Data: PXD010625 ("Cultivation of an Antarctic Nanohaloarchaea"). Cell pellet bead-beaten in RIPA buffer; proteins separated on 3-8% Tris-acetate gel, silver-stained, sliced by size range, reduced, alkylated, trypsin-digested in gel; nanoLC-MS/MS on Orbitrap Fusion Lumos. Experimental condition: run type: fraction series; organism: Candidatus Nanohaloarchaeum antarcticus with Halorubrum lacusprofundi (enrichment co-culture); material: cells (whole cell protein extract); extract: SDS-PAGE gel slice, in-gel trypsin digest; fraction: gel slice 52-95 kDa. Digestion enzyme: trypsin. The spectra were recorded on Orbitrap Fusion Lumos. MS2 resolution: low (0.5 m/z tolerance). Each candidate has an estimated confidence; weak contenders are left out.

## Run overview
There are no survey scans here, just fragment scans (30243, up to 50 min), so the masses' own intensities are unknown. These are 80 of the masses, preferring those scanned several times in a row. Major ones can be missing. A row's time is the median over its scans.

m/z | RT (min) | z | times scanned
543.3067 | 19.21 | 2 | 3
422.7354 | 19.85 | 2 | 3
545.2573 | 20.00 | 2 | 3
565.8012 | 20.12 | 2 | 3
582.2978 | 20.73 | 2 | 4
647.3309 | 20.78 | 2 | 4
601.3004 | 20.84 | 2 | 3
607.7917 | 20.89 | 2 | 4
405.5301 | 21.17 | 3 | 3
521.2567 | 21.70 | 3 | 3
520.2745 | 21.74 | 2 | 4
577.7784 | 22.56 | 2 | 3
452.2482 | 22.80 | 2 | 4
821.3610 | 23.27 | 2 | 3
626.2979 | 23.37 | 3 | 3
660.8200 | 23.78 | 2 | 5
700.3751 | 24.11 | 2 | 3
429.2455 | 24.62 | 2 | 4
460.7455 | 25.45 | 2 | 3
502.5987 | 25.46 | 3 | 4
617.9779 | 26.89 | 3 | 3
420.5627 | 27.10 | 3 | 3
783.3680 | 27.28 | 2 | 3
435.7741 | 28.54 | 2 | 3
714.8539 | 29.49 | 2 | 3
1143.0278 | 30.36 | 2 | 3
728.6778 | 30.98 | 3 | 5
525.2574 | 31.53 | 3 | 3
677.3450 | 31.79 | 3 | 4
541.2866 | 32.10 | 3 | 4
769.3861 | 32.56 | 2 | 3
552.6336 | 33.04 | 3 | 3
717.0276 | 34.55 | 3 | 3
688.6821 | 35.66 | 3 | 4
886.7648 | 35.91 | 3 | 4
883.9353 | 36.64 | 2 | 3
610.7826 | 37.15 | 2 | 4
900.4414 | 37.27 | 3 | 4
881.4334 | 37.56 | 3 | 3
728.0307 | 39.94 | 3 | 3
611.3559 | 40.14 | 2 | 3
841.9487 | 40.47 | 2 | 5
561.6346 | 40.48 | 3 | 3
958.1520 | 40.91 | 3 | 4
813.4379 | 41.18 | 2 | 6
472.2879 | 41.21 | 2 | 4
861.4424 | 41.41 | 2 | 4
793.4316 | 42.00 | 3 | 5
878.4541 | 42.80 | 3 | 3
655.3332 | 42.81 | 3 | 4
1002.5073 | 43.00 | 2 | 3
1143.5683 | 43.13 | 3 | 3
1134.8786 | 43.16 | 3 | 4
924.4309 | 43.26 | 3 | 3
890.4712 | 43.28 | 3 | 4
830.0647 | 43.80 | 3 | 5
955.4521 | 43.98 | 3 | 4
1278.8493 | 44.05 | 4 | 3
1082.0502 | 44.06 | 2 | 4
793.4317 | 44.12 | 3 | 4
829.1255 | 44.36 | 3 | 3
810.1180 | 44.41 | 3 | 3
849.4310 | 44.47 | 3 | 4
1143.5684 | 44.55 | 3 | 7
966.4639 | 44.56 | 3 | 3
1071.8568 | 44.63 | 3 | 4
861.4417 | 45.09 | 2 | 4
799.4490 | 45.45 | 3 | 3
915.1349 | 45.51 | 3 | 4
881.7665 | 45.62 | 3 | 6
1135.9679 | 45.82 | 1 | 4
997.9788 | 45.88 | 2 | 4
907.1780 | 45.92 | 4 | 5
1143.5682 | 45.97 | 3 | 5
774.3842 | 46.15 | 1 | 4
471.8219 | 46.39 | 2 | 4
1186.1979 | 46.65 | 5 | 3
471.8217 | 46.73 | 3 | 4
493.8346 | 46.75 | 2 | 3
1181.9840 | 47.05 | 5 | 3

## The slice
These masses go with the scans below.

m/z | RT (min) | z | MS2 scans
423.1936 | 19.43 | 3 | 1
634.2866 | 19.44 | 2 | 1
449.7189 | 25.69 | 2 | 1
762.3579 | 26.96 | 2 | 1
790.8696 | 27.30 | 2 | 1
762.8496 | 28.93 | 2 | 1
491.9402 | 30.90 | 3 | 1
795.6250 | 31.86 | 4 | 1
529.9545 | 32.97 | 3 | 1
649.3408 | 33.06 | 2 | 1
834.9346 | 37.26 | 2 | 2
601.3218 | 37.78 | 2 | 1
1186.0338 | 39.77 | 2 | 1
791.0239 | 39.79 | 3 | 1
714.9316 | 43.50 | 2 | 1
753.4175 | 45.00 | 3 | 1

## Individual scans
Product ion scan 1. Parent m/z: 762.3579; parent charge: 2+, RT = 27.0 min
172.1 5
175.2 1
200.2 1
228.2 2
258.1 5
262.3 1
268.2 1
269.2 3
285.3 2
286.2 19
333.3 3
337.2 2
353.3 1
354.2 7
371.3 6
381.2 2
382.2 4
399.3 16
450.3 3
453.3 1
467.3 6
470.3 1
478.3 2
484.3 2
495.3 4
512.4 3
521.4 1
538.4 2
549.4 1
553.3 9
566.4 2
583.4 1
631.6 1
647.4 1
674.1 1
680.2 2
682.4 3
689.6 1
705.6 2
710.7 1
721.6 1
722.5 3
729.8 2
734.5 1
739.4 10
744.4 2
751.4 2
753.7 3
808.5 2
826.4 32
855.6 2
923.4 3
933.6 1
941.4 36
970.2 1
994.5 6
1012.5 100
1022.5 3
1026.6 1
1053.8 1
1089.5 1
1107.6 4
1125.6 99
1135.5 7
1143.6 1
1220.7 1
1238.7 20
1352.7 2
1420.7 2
First choice: NGNIIADSGEGYASR (prob. 99%)
Identified fragments: 333.3 = y3 +ASR | 553.3 = y5 +GY | 682.4 = y6 +E | 739.4 = y7 +G | 826.4 = y8 +S | 941.4 = y9 +D | 1012.5 = y10 +A | 1125.6 = y11 +I | 1238.7 = y12 +I | 172.1 = b2 +NG | 286.2 = b3 +N | 399.3 = b4 +I | 512.4 = b5 +I | 923.4 = y9-H2O | 994.5 = y10-H2O | 1107.6 = y11-H2O | 269.2 = b3-NH3 | 381.2 = b4-H2O | 382.2 = b4-NH3 | 495.3 = b5-NH3 | 258.1 = a3 | 371.3 = a4

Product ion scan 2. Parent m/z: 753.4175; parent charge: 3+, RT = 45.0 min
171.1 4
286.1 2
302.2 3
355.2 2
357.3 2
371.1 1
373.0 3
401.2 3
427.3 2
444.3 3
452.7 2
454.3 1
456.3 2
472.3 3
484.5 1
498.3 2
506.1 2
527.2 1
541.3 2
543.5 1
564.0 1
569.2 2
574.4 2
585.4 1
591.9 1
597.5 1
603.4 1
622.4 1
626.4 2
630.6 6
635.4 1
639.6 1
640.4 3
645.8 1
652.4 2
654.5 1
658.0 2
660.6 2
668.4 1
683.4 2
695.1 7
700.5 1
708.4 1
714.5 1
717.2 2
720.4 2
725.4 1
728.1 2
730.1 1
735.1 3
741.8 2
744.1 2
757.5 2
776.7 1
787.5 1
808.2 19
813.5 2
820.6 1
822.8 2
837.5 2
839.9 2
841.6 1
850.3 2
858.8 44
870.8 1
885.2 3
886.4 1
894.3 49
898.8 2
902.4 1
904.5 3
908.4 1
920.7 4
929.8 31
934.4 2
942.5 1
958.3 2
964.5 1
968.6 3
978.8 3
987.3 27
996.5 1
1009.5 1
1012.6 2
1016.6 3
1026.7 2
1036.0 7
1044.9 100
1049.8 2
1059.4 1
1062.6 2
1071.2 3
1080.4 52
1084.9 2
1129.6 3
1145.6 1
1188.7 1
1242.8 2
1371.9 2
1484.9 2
First choice: VADDAATLLELLELREAIFR (prob. 99%)
Identified fragments: 506.1 = y4 | 904.5 = y7 +LRE | 630.6 = y10 2+ +LLE | 695.1 = y11 2+ +E | 808.2 = y13 2+ +LL | 858.8 = y14 2+ +T | 894.3 = y15 2+ +A | 929.8 = y16 2+ +A | 987.3 = y17 2+ +D | 1044.9 = y18 2+ +D | 1080.4 = y19 2+ +A | 171.1 = b2 +VA | 286.1 = b3 +D | 401.2 = b4 +D | 472.3 = b5 +A | 1016.6 = y8-NH3 | 1129.6 = y9-NH3 | 885.2 = y15-H2O 2+ | 920.7 = y16-H2O 2+ | 1071.2 = y19-H2O 2+ | 444.3 = a5

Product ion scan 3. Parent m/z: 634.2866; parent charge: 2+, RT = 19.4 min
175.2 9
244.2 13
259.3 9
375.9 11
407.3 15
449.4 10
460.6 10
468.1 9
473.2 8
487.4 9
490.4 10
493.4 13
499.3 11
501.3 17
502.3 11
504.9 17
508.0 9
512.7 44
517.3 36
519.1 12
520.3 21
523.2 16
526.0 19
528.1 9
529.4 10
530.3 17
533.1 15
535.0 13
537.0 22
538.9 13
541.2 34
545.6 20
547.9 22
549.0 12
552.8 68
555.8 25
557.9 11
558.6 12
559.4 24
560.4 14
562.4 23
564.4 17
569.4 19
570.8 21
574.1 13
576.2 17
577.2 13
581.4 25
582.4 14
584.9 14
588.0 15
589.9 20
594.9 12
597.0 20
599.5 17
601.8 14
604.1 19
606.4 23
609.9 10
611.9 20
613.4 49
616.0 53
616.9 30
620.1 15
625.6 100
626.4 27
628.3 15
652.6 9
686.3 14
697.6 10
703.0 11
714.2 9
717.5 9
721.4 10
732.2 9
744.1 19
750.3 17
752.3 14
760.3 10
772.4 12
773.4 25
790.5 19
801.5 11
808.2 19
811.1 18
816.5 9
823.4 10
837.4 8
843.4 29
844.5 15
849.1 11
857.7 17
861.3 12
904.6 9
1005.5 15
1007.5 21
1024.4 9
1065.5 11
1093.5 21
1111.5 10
First choice: NEYASADGRER (prob. 99%)
Identified fragments: 175.2 = y1 +R | 517.3 = y4 +GRE | 790.5 = y7 +SAD | 861.3 = y8 +A | 1024.4 = y9 +Y | 512.7 = y9 2+ | 244.2 = b2 +NE | 407.3 = b3 +Y | 808.2 = b8 | 1093.5 = b10 +RE | 625.6 = p-H2O 2+

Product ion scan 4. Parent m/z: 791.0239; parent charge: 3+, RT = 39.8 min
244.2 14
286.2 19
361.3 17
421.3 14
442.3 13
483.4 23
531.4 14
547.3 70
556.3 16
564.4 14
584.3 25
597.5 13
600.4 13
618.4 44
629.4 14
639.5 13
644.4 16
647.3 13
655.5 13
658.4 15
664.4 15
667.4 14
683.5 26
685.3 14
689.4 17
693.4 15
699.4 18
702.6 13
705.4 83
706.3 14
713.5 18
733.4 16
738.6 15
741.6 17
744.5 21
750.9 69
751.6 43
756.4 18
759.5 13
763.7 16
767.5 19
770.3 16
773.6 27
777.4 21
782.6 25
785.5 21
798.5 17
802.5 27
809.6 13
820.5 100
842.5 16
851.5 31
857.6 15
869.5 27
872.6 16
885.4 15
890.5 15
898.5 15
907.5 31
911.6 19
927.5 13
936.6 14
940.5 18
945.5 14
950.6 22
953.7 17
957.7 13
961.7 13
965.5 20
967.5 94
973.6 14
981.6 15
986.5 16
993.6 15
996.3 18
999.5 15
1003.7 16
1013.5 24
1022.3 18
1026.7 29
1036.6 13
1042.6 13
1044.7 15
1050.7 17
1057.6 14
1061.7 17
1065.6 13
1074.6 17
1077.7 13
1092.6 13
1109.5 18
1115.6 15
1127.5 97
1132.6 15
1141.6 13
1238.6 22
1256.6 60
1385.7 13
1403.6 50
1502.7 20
First choice: GLDYYTGVVFEC[Carbamidomethyl]FDSAGEVSR (prob. 99%)
Identified fragments: 361.3 = y3 +VSR | 547.3 = y5 +GE | 618.4 = y6 +A | 705.4 = y7 +S | 820.5 = y8 +D | 967.5 = y9 +F | 1127.5 = y10 +C[Carbamidomethyl] | 564.4 = y10 2+ | 1256.6 = y11 +E | 1403.6 = y12 +F | 702.6 = y12 2+ | 1502.7 = y13 +V | 751.6 = y13 2+ | 286.2 = b3 +GLD | 713.5 = b6 +YYT | 869.5 = b8 +GV | 1115.6 = b10 +VF | 244.2 = y2-H2O | 600.4 = y6-H2O | 851.5 = b8-H2O | 767.5 = b13-H2O 2+ | 421.3 = a4 | 584.3 = a5 | 940.5 = a9 | 706.3 = y7 M+1

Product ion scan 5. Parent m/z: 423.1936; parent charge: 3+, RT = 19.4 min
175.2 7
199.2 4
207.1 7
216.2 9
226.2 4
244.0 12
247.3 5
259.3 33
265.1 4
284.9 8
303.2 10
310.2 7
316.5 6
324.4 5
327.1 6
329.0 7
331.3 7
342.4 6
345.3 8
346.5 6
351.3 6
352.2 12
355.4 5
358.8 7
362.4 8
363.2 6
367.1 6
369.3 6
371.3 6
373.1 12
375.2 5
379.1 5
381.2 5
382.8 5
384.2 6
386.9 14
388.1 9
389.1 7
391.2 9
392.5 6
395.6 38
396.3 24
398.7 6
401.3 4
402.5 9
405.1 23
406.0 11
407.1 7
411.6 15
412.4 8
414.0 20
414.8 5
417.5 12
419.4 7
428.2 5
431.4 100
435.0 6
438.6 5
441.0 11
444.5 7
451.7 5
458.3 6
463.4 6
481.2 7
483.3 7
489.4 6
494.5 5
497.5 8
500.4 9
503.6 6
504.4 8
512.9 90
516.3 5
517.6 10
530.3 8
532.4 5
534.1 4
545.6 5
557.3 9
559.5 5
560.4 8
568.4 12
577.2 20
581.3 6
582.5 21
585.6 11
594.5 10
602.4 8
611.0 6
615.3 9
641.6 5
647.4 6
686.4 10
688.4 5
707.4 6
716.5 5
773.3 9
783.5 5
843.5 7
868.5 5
The same neutral mass as scan 3, at another charge and at about the same time. Recurring here: scan 3's b2, y1 and y9 2+.
First choice: NEYASADGRER (prob. 99%)
Identified fragments: 175.2 = y1 +R | 259.3 = y4 2+ +GRE | 352.2 = y6 2+ +AD | 395.6 = y7 2+ +S | 431.4 = y8 2+ +A | 512.9 = y9 2+ +Y | 577.2 = y10 2+ +E | 244.0 = b2 +NE | 405.1 = b8 2+ | 386.9 = y7-H2O 2+ | 216.2 = a2 | 417.5 = p-H2O 3+

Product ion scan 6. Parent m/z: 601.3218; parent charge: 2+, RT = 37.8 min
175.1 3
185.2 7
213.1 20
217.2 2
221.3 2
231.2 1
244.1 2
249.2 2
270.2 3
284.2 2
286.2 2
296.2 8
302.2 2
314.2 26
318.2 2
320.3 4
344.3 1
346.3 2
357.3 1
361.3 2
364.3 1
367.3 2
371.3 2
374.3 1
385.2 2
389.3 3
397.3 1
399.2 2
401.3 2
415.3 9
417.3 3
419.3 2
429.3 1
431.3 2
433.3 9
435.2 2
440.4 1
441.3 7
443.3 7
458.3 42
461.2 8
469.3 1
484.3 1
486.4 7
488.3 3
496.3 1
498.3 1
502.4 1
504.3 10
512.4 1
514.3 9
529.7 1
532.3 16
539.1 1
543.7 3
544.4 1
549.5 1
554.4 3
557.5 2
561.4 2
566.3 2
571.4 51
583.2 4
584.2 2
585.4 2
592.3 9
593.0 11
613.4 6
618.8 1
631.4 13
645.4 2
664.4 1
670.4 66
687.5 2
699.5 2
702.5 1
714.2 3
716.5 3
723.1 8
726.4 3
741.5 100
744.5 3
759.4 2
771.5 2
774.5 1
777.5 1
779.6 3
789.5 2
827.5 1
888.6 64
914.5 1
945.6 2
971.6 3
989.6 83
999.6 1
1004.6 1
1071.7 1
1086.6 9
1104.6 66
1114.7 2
First choice: PDTFAVLPWR (prob. 99%)
Identified fragments: 175.1 = y1 +R | 361.3 = y2 +W | 458.3 = y3 +P | 571.4 = y4 +L | 670.4 = y5 +V | 741.5 = y6 +A | 371.3 = y6 2+ | 888.6 = y7 +F | 989.6 = y8 +T | 1104.6 = y9 +D | 213.1 = b2 +PD | 314.2 = b3 +T | 461.2 = b4 +F | 532.3 = b5 +A | 631.4 = b6 +V | 744.5 = b7 +L | 441.3 = y3-NH3 | 554.4 = y4-NH3 | 971.6 = y8-H2O | 1086.6 = y9-H2O | 296.2 = b3-H2O | 443.3 = b4-H2O | 514.3 = b5-H2O | 613.4 = b6-H2O | 726.4 = b7-H2O | 185.2 = a2 | 433.3 = a4 | 504.3 = a5 | 716.5 = a7 | 592.3 = p-H2O 2+

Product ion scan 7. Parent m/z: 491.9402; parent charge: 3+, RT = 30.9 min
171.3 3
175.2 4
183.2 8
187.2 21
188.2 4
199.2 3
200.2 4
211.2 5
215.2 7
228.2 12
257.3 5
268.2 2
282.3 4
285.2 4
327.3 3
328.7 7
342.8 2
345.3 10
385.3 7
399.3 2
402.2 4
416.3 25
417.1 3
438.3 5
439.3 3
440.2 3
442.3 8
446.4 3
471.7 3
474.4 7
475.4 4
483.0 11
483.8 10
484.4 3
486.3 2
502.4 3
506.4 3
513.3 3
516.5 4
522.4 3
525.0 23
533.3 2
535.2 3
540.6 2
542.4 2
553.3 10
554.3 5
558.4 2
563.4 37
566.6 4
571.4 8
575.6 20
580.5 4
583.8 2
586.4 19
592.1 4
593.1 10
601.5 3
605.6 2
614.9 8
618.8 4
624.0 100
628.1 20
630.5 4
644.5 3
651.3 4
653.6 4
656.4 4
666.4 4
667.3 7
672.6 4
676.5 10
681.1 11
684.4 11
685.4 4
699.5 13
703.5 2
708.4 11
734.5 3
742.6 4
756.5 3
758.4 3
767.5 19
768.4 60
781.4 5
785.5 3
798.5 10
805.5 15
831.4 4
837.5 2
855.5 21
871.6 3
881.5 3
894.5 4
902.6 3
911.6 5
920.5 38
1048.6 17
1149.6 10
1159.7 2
First choice: LNPTKDEIFAAVR (prob. 99%)
Identified fragments: 175.2 = y1 +R | 345.3 = y3 +AV | 416.3 = y4 +A | 563.4 = y5 +F | 676.5 = y6 +I | 805.5 = y7 +E | 920.5 = y8 +D | 1048.6 = y9 +K | 525.0 = y9 2+ | 1149.6 = y10 +T | 575.6 = y10 2+ | 624.0 = y11 2+ +P | 681.1 = y12 2+ +N | 228.2 = b2 +LN | 798.5 = b7 | 911.6 = b8 +I | 257.3 = y2-NH3 | 211.2 = b2-NH3 | 200.2 = a2 | 417.1 = y4 M+1

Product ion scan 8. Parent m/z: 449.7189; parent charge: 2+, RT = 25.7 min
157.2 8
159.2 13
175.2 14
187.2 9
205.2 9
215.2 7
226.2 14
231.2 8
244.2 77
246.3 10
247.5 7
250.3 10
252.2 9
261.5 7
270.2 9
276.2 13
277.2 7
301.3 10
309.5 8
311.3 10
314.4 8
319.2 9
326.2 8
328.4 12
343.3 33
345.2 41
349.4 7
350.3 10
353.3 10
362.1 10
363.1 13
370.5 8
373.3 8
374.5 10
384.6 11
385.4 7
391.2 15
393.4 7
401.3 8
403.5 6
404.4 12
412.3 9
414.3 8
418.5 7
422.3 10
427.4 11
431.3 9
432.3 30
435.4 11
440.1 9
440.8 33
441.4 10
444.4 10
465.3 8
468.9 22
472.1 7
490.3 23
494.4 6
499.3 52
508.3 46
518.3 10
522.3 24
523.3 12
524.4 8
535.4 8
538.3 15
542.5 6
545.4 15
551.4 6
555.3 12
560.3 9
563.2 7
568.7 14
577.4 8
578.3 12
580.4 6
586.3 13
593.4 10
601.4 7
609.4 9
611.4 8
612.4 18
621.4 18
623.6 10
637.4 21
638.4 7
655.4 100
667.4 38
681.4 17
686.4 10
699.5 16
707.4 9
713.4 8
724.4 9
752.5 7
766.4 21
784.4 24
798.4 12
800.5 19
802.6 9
First choice: no peptide assigned

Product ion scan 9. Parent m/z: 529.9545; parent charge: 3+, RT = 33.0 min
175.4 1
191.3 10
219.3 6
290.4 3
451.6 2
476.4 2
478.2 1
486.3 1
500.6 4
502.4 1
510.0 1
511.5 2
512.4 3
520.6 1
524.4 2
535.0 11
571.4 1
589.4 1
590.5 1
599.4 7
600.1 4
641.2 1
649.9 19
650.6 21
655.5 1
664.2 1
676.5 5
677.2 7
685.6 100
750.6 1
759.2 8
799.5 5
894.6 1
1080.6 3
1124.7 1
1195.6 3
First choice: AFATELRPLIGEDR (prob. 99%)
Identified fragments: 799.5 = y7 | 535.0 = y9 2+ +LR | 599.4 = y10 2+ +E | 685.6 = y12 2+ +AT | 759.2 = y13 2+ +F | 219.3 = b2 +AF | 676.5 = y12-H2O 2+ | 191.3 = a2 | 649.9 = y11 2+ or b12 2+

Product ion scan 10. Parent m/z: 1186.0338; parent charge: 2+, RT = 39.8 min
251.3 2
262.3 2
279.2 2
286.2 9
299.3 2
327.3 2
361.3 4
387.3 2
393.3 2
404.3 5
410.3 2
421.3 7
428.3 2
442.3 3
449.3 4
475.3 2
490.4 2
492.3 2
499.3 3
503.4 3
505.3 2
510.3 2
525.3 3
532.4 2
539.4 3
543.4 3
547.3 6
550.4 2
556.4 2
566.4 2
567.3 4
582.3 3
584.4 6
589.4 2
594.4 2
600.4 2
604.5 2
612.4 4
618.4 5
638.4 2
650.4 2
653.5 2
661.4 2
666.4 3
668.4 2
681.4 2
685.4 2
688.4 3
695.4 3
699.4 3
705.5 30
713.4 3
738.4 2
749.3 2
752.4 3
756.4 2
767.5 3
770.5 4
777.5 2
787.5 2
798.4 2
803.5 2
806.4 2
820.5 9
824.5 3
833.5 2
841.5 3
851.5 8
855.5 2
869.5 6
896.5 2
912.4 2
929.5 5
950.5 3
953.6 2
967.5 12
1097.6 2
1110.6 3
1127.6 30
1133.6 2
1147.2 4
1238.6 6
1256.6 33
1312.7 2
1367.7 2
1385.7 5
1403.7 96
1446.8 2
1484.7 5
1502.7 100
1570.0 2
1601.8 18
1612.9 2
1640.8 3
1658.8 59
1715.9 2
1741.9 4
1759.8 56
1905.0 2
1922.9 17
The same neutral mass as scan 4, at another charge and at about the same time. Shared peaks include that scan's y6, y7, y8, y9, y10, y11, y12 and y13.
First choice: GLDYYTGVVFEC[Carbamidomethyl]FDSAGEVSR (prob. 99%)
Identified fragments: 262.3 = y2 +SR | 361.3 = y3 +V | 490.4 = y4 +E | 547.3 = y5 +G | 618.4 = y6 +A | 705.5 = y7 +S | 820.5 = y8 +D | 967.5 = y9 +F | 1127.6 = y10 +C[Carbamidomethyl] | 1256.6 = y11 +E | 1403.7 = y12 +F | 1502.7 = y13 +V | 1601.8 = y14 +V | 1658.8 = y15 +G | 1759.8 = y16 +T | 1922.9 = y17 +Y | 286.2 = b3 +GLD | 449.3 = b4 +Y | 612.4 = b5 +Y | 713.4 = b6 +T | 770.5 = b7 +G | 869.5 = b8 +V | 600.4 = y6-H2O | 688.4 = y7-NH3 | 803.5 = y8-NH3 | 1110.6 = y10-NH3 | 1238.6 = y11-H2O | 1385.7 = y12-H2O | 1484.7 = y13-H2O | 1640.8 = y15-H2O | 1741.9 = y16-H2O | 1905.0 = y17-H2O | 594.4 = b5-H2O | 695.4 = b6-H2O | 752.4 = b7-H2O | 851.5 = b8-H2O | 1097.6 = b10-H2O | 421.3 = a4 | 584.4 = a5 | 685.4 = a6 | 841.5 = a8

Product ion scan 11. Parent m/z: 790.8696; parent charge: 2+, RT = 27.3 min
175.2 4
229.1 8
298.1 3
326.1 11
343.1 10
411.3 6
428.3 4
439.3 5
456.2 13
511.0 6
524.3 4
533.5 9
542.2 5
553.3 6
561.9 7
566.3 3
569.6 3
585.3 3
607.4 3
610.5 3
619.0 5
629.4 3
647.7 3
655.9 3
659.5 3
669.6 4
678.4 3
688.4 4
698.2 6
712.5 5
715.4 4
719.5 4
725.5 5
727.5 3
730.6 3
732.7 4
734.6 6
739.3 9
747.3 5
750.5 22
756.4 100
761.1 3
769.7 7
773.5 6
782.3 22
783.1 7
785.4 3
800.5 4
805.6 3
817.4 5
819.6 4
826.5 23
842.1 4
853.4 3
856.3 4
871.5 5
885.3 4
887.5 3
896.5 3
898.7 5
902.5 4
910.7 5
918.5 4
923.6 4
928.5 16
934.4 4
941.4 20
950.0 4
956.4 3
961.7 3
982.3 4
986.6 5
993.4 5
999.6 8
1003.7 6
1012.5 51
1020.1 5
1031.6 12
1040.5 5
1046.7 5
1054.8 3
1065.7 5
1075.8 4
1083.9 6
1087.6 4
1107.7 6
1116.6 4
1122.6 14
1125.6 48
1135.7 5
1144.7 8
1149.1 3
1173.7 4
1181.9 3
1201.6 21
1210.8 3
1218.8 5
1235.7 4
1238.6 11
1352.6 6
Compared with scan 1, the neutral mass is about 57.02 Da heavier. Recurring here: that scan's y5, y7, y8, y9, y10, y11 and y12. Shifted by that mass: scan 1's b2 to 229.1, b3 to 343.1, b4 to 456.2.
First choice: [Carbamidomethyl]-NGNIIADSGEGYASR (prob. 70%)
Identified fragments: 175.2 = y1 +R | 553.3 = y5 | 739.3 = y7 +GE | 826.5 = y8 +S | 941.4 = y9 +D | 1012.5 = y10 +A | 1125.6 = y11 +I | 1238.6 = y12 +I | 1352.6 = y13 +N | 229.1 = b2 +[Carbamidomethyl]-NG | 343.1 = b3 +N | 456.2 = b4 +I | 326.1 = b3-NH3 | 439.3 = b4-NH3 | 428.3 = a4

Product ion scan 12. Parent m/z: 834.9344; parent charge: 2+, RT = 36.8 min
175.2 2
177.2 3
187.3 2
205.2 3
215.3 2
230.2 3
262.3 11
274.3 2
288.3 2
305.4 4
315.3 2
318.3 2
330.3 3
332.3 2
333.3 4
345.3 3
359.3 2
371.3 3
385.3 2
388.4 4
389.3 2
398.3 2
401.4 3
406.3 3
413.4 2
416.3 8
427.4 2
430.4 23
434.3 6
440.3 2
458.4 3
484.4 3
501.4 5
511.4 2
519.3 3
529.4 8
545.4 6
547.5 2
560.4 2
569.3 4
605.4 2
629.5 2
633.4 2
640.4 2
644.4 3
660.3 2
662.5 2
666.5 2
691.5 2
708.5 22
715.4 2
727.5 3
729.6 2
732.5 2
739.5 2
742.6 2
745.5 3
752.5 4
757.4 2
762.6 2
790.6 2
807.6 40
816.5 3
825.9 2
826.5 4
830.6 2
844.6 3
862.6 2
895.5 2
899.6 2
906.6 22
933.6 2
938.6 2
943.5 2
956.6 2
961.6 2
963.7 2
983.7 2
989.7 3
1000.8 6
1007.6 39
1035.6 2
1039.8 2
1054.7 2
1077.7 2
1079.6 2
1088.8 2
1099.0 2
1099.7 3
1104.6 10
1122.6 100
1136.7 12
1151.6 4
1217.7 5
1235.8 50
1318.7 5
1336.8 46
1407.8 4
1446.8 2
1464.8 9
First choice: GFGATIDTVVYDGVVR (prob. 99%)
Identified fragments: 175.2 = y1 +R | 274.3 = y2 +V | 430.4 = y4 +GV | 545.4 = y5 +D | 708.5 = y6 +Y | 807.6 = y7 +V | 906.6 = y8 +V | 1007.6 = y9 +T | 1122.6 = y10 +D | 1235.8 = y11 +I | 1336.8 = y12 +T | 1407.8 = y13 +A | 1464.8 = y14 +G | 205.2 = b2 +GF | 262.3 = b3 +G | 333.3 = b4 +A | 434.3 = b5 +T | 961.6 = b10 | 989.7 = y9-H2O | 1104.6 = y10-H2O | 1217.7 = y11-H2O | 1318.7 = y12-H2O | 1446.8 = y14-H2O | 187.3 = b2-H2O | 416.3 = b5-H2O | 529.4 = b6-H2O | 644.4 = b7-H2O | 745.5 = b8-H2O | 844.6 = b9-H2O | 177.2 = a2 | 305.4 = a4 | 406.3 = a5 | 519.3 = a6

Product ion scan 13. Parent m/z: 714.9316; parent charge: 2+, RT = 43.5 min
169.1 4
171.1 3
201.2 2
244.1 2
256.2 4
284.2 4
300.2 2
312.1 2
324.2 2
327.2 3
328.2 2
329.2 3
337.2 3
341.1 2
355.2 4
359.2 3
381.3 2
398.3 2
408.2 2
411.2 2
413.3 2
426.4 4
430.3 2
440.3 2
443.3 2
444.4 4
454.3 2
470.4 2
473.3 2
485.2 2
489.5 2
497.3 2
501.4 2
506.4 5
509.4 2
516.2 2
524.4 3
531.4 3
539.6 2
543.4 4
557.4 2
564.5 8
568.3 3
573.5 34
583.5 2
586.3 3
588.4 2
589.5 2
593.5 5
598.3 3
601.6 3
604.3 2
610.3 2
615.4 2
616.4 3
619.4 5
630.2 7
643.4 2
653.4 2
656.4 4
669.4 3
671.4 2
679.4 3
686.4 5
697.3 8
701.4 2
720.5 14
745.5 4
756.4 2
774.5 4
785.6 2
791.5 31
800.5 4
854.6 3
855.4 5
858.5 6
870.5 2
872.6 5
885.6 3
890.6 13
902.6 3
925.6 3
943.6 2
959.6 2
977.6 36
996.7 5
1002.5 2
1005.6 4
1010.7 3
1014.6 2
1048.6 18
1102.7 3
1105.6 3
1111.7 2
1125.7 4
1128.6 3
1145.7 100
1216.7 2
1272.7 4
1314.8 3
First choice: GIIPASVATLFAIR (prob. 99%)
Identified fragments: 359.2 = y3 +AIR | 506.4 = y4 +F | 619.4 = y5 +L | 720.5 = y6 +T | 791.5 = y7 +A | 890.6 = y8 +V | 977.6 = y9 +S | 1048.6 = y10 +A | 1145.7 = y11 +P | 573.5 = y11 2+ | 171.1 = b2 +GI | 284.2 = b3 +I | 381.3 = b4 +P | 774.5 = y7-NH3 | 872.6 = y8-H2O | 959.6 = y9-H2O | 1128.6 = y11-NH3 | 564.5 = y11-H2O 2+ | 256.2 = a3

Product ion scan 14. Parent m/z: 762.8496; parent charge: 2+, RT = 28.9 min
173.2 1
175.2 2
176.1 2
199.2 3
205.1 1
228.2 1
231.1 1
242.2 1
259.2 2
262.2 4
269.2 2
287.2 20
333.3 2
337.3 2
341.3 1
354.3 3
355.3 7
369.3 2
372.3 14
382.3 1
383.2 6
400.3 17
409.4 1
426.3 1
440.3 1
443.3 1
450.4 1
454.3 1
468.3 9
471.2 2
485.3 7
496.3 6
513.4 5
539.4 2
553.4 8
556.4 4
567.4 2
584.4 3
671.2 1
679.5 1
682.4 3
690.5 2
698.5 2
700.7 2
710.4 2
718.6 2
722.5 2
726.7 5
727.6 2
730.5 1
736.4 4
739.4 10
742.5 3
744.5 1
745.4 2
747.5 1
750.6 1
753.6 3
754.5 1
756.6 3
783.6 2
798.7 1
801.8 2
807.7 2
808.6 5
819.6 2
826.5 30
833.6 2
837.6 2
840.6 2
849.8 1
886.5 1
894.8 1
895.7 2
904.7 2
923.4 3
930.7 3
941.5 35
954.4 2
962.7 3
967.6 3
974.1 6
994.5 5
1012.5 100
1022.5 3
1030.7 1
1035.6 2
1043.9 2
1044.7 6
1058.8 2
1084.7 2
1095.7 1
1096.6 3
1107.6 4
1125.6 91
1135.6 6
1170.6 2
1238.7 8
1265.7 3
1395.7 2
Relative to scan 1, the neutral mass is about 0.98 Da heavier. Recurring here: scan 1's y3, y5, y7, y8, y9, y10, y11 and y12.
First choice: N[Deamidated]GNIIADSGEGYASR (prob. 95%)
Identified fragments: 262.2 = y2 +SR | 333.3 = y3 +A | 553.4 = y5 +GY | 739.4 = y7 +GE | 826.5 = y8 +S | 941.5 = y9 +D | 1012.5 = y10 +A | 1125.6 = y11 +I | 1238.7 = y12 +I | 287.2 = b3 +N[Deamidated]GN | 400.3 = b4 +I | 513.4 = b5 +I | 584.4 = b6 +A | 923.4 = y9-H2O | 994.5 = y10-H2O | 1107.6 = y11-H2O | 383.2 = b4-NH3 | 259.2 = a3 | 372.3 = a4 | 485.3 = a5 | 556.4 = a6

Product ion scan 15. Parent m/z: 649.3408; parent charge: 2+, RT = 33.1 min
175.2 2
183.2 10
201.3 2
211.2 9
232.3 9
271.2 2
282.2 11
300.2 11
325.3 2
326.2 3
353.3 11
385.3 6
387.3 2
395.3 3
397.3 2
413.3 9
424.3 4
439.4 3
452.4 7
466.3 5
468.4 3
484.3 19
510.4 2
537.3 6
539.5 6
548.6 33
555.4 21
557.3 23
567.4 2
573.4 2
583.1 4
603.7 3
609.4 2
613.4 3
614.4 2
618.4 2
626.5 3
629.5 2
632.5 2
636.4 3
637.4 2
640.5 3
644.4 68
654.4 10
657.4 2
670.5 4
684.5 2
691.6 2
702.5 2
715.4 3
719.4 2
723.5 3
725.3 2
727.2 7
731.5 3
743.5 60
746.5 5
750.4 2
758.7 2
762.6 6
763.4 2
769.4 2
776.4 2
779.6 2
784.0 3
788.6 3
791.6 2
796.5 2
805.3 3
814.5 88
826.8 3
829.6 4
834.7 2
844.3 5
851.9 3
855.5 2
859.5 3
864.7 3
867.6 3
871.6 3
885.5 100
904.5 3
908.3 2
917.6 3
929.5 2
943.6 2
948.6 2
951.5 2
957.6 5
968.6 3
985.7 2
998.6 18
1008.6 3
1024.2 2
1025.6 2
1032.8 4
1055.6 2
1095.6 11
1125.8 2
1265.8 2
First choice: SDPLAAVSPLDGR (prob. 99%)
Identified fragments: 232.3 = y2 +GR | 557.3 = y5 +PLD | 644.4 = y6 +S | 743.5 = y7 +V | 814.5 = y8 +A | 885.5 = y9 +A | 998.6 = y10 +L | 1095.6 = y11 +P | 548.6 = y11 2+ | 300.2 = b3 +SDP | 413.3 = b4 +L | 484.3 = b5 +A | 555.4 = b6 +A | 654.4 = b7 +V | 796.5 = y8-H2O | 867.6 = y9-H2O | 282.2 = b3-H2O | 395.3 = b4-H2O | 466.3 = b5-H2O | 537.3 = b6-H2O | 636.4 = b7-H2O | 723.5 = b8-H2O | 385.3 = a4

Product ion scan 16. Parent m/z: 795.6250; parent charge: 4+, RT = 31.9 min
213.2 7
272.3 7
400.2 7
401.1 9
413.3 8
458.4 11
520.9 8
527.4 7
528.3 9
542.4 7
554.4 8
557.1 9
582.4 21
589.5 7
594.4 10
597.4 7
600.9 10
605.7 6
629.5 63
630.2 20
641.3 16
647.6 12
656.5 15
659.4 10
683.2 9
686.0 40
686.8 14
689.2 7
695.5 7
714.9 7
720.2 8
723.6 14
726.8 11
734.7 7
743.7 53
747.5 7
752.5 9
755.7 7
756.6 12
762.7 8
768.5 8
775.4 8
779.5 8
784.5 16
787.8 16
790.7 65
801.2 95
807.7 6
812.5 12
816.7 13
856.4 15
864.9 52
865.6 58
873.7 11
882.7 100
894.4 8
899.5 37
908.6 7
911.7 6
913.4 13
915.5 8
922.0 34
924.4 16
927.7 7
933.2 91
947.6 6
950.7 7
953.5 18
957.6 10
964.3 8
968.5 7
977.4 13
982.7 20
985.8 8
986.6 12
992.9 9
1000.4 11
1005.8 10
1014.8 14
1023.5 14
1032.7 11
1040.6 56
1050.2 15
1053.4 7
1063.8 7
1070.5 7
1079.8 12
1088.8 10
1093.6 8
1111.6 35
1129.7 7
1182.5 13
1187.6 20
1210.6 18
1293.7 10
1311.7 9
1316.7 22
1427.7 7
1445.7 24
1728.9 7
First choice: unassigned

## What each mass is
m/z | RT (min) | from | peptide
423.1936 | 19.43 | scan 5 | NEYASADGRER
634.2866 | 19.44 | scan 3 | NEYASADGRER
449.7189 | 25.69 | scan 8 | no label
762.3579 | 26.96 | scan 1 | NGNIIADSGEGYASR
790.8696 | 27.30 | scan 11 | [Carbamidomethyl]-NGNIIADSGEGYASR (uncertain)
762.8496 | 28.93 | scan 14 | N[Deamidated]GNIIADSGEGYASR
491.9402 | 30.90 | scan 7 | LNPTKDEIFAAVR
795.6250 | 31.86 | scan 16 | no label
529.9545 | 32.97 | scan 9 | AFATELRPLIGEDR
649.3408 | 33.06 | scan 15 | SDPLAAVSPLDGR
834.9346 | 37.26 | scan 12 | GFGATIDTVVYDGVVR
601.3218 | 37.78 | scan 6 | PDTFAVLPWR
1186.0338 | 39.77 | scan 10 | GLDYYTGVVFEC[Carbamidomethyl]FDSAGEVSR
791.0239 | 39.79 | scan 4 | GLDYYTGVVFEC[Carbamidomethyl]FDSAGEVSR
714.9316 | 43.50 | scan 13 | GIIPASVATLFAIR
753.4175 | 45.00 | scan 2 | VADDAATLLELLELREAIFR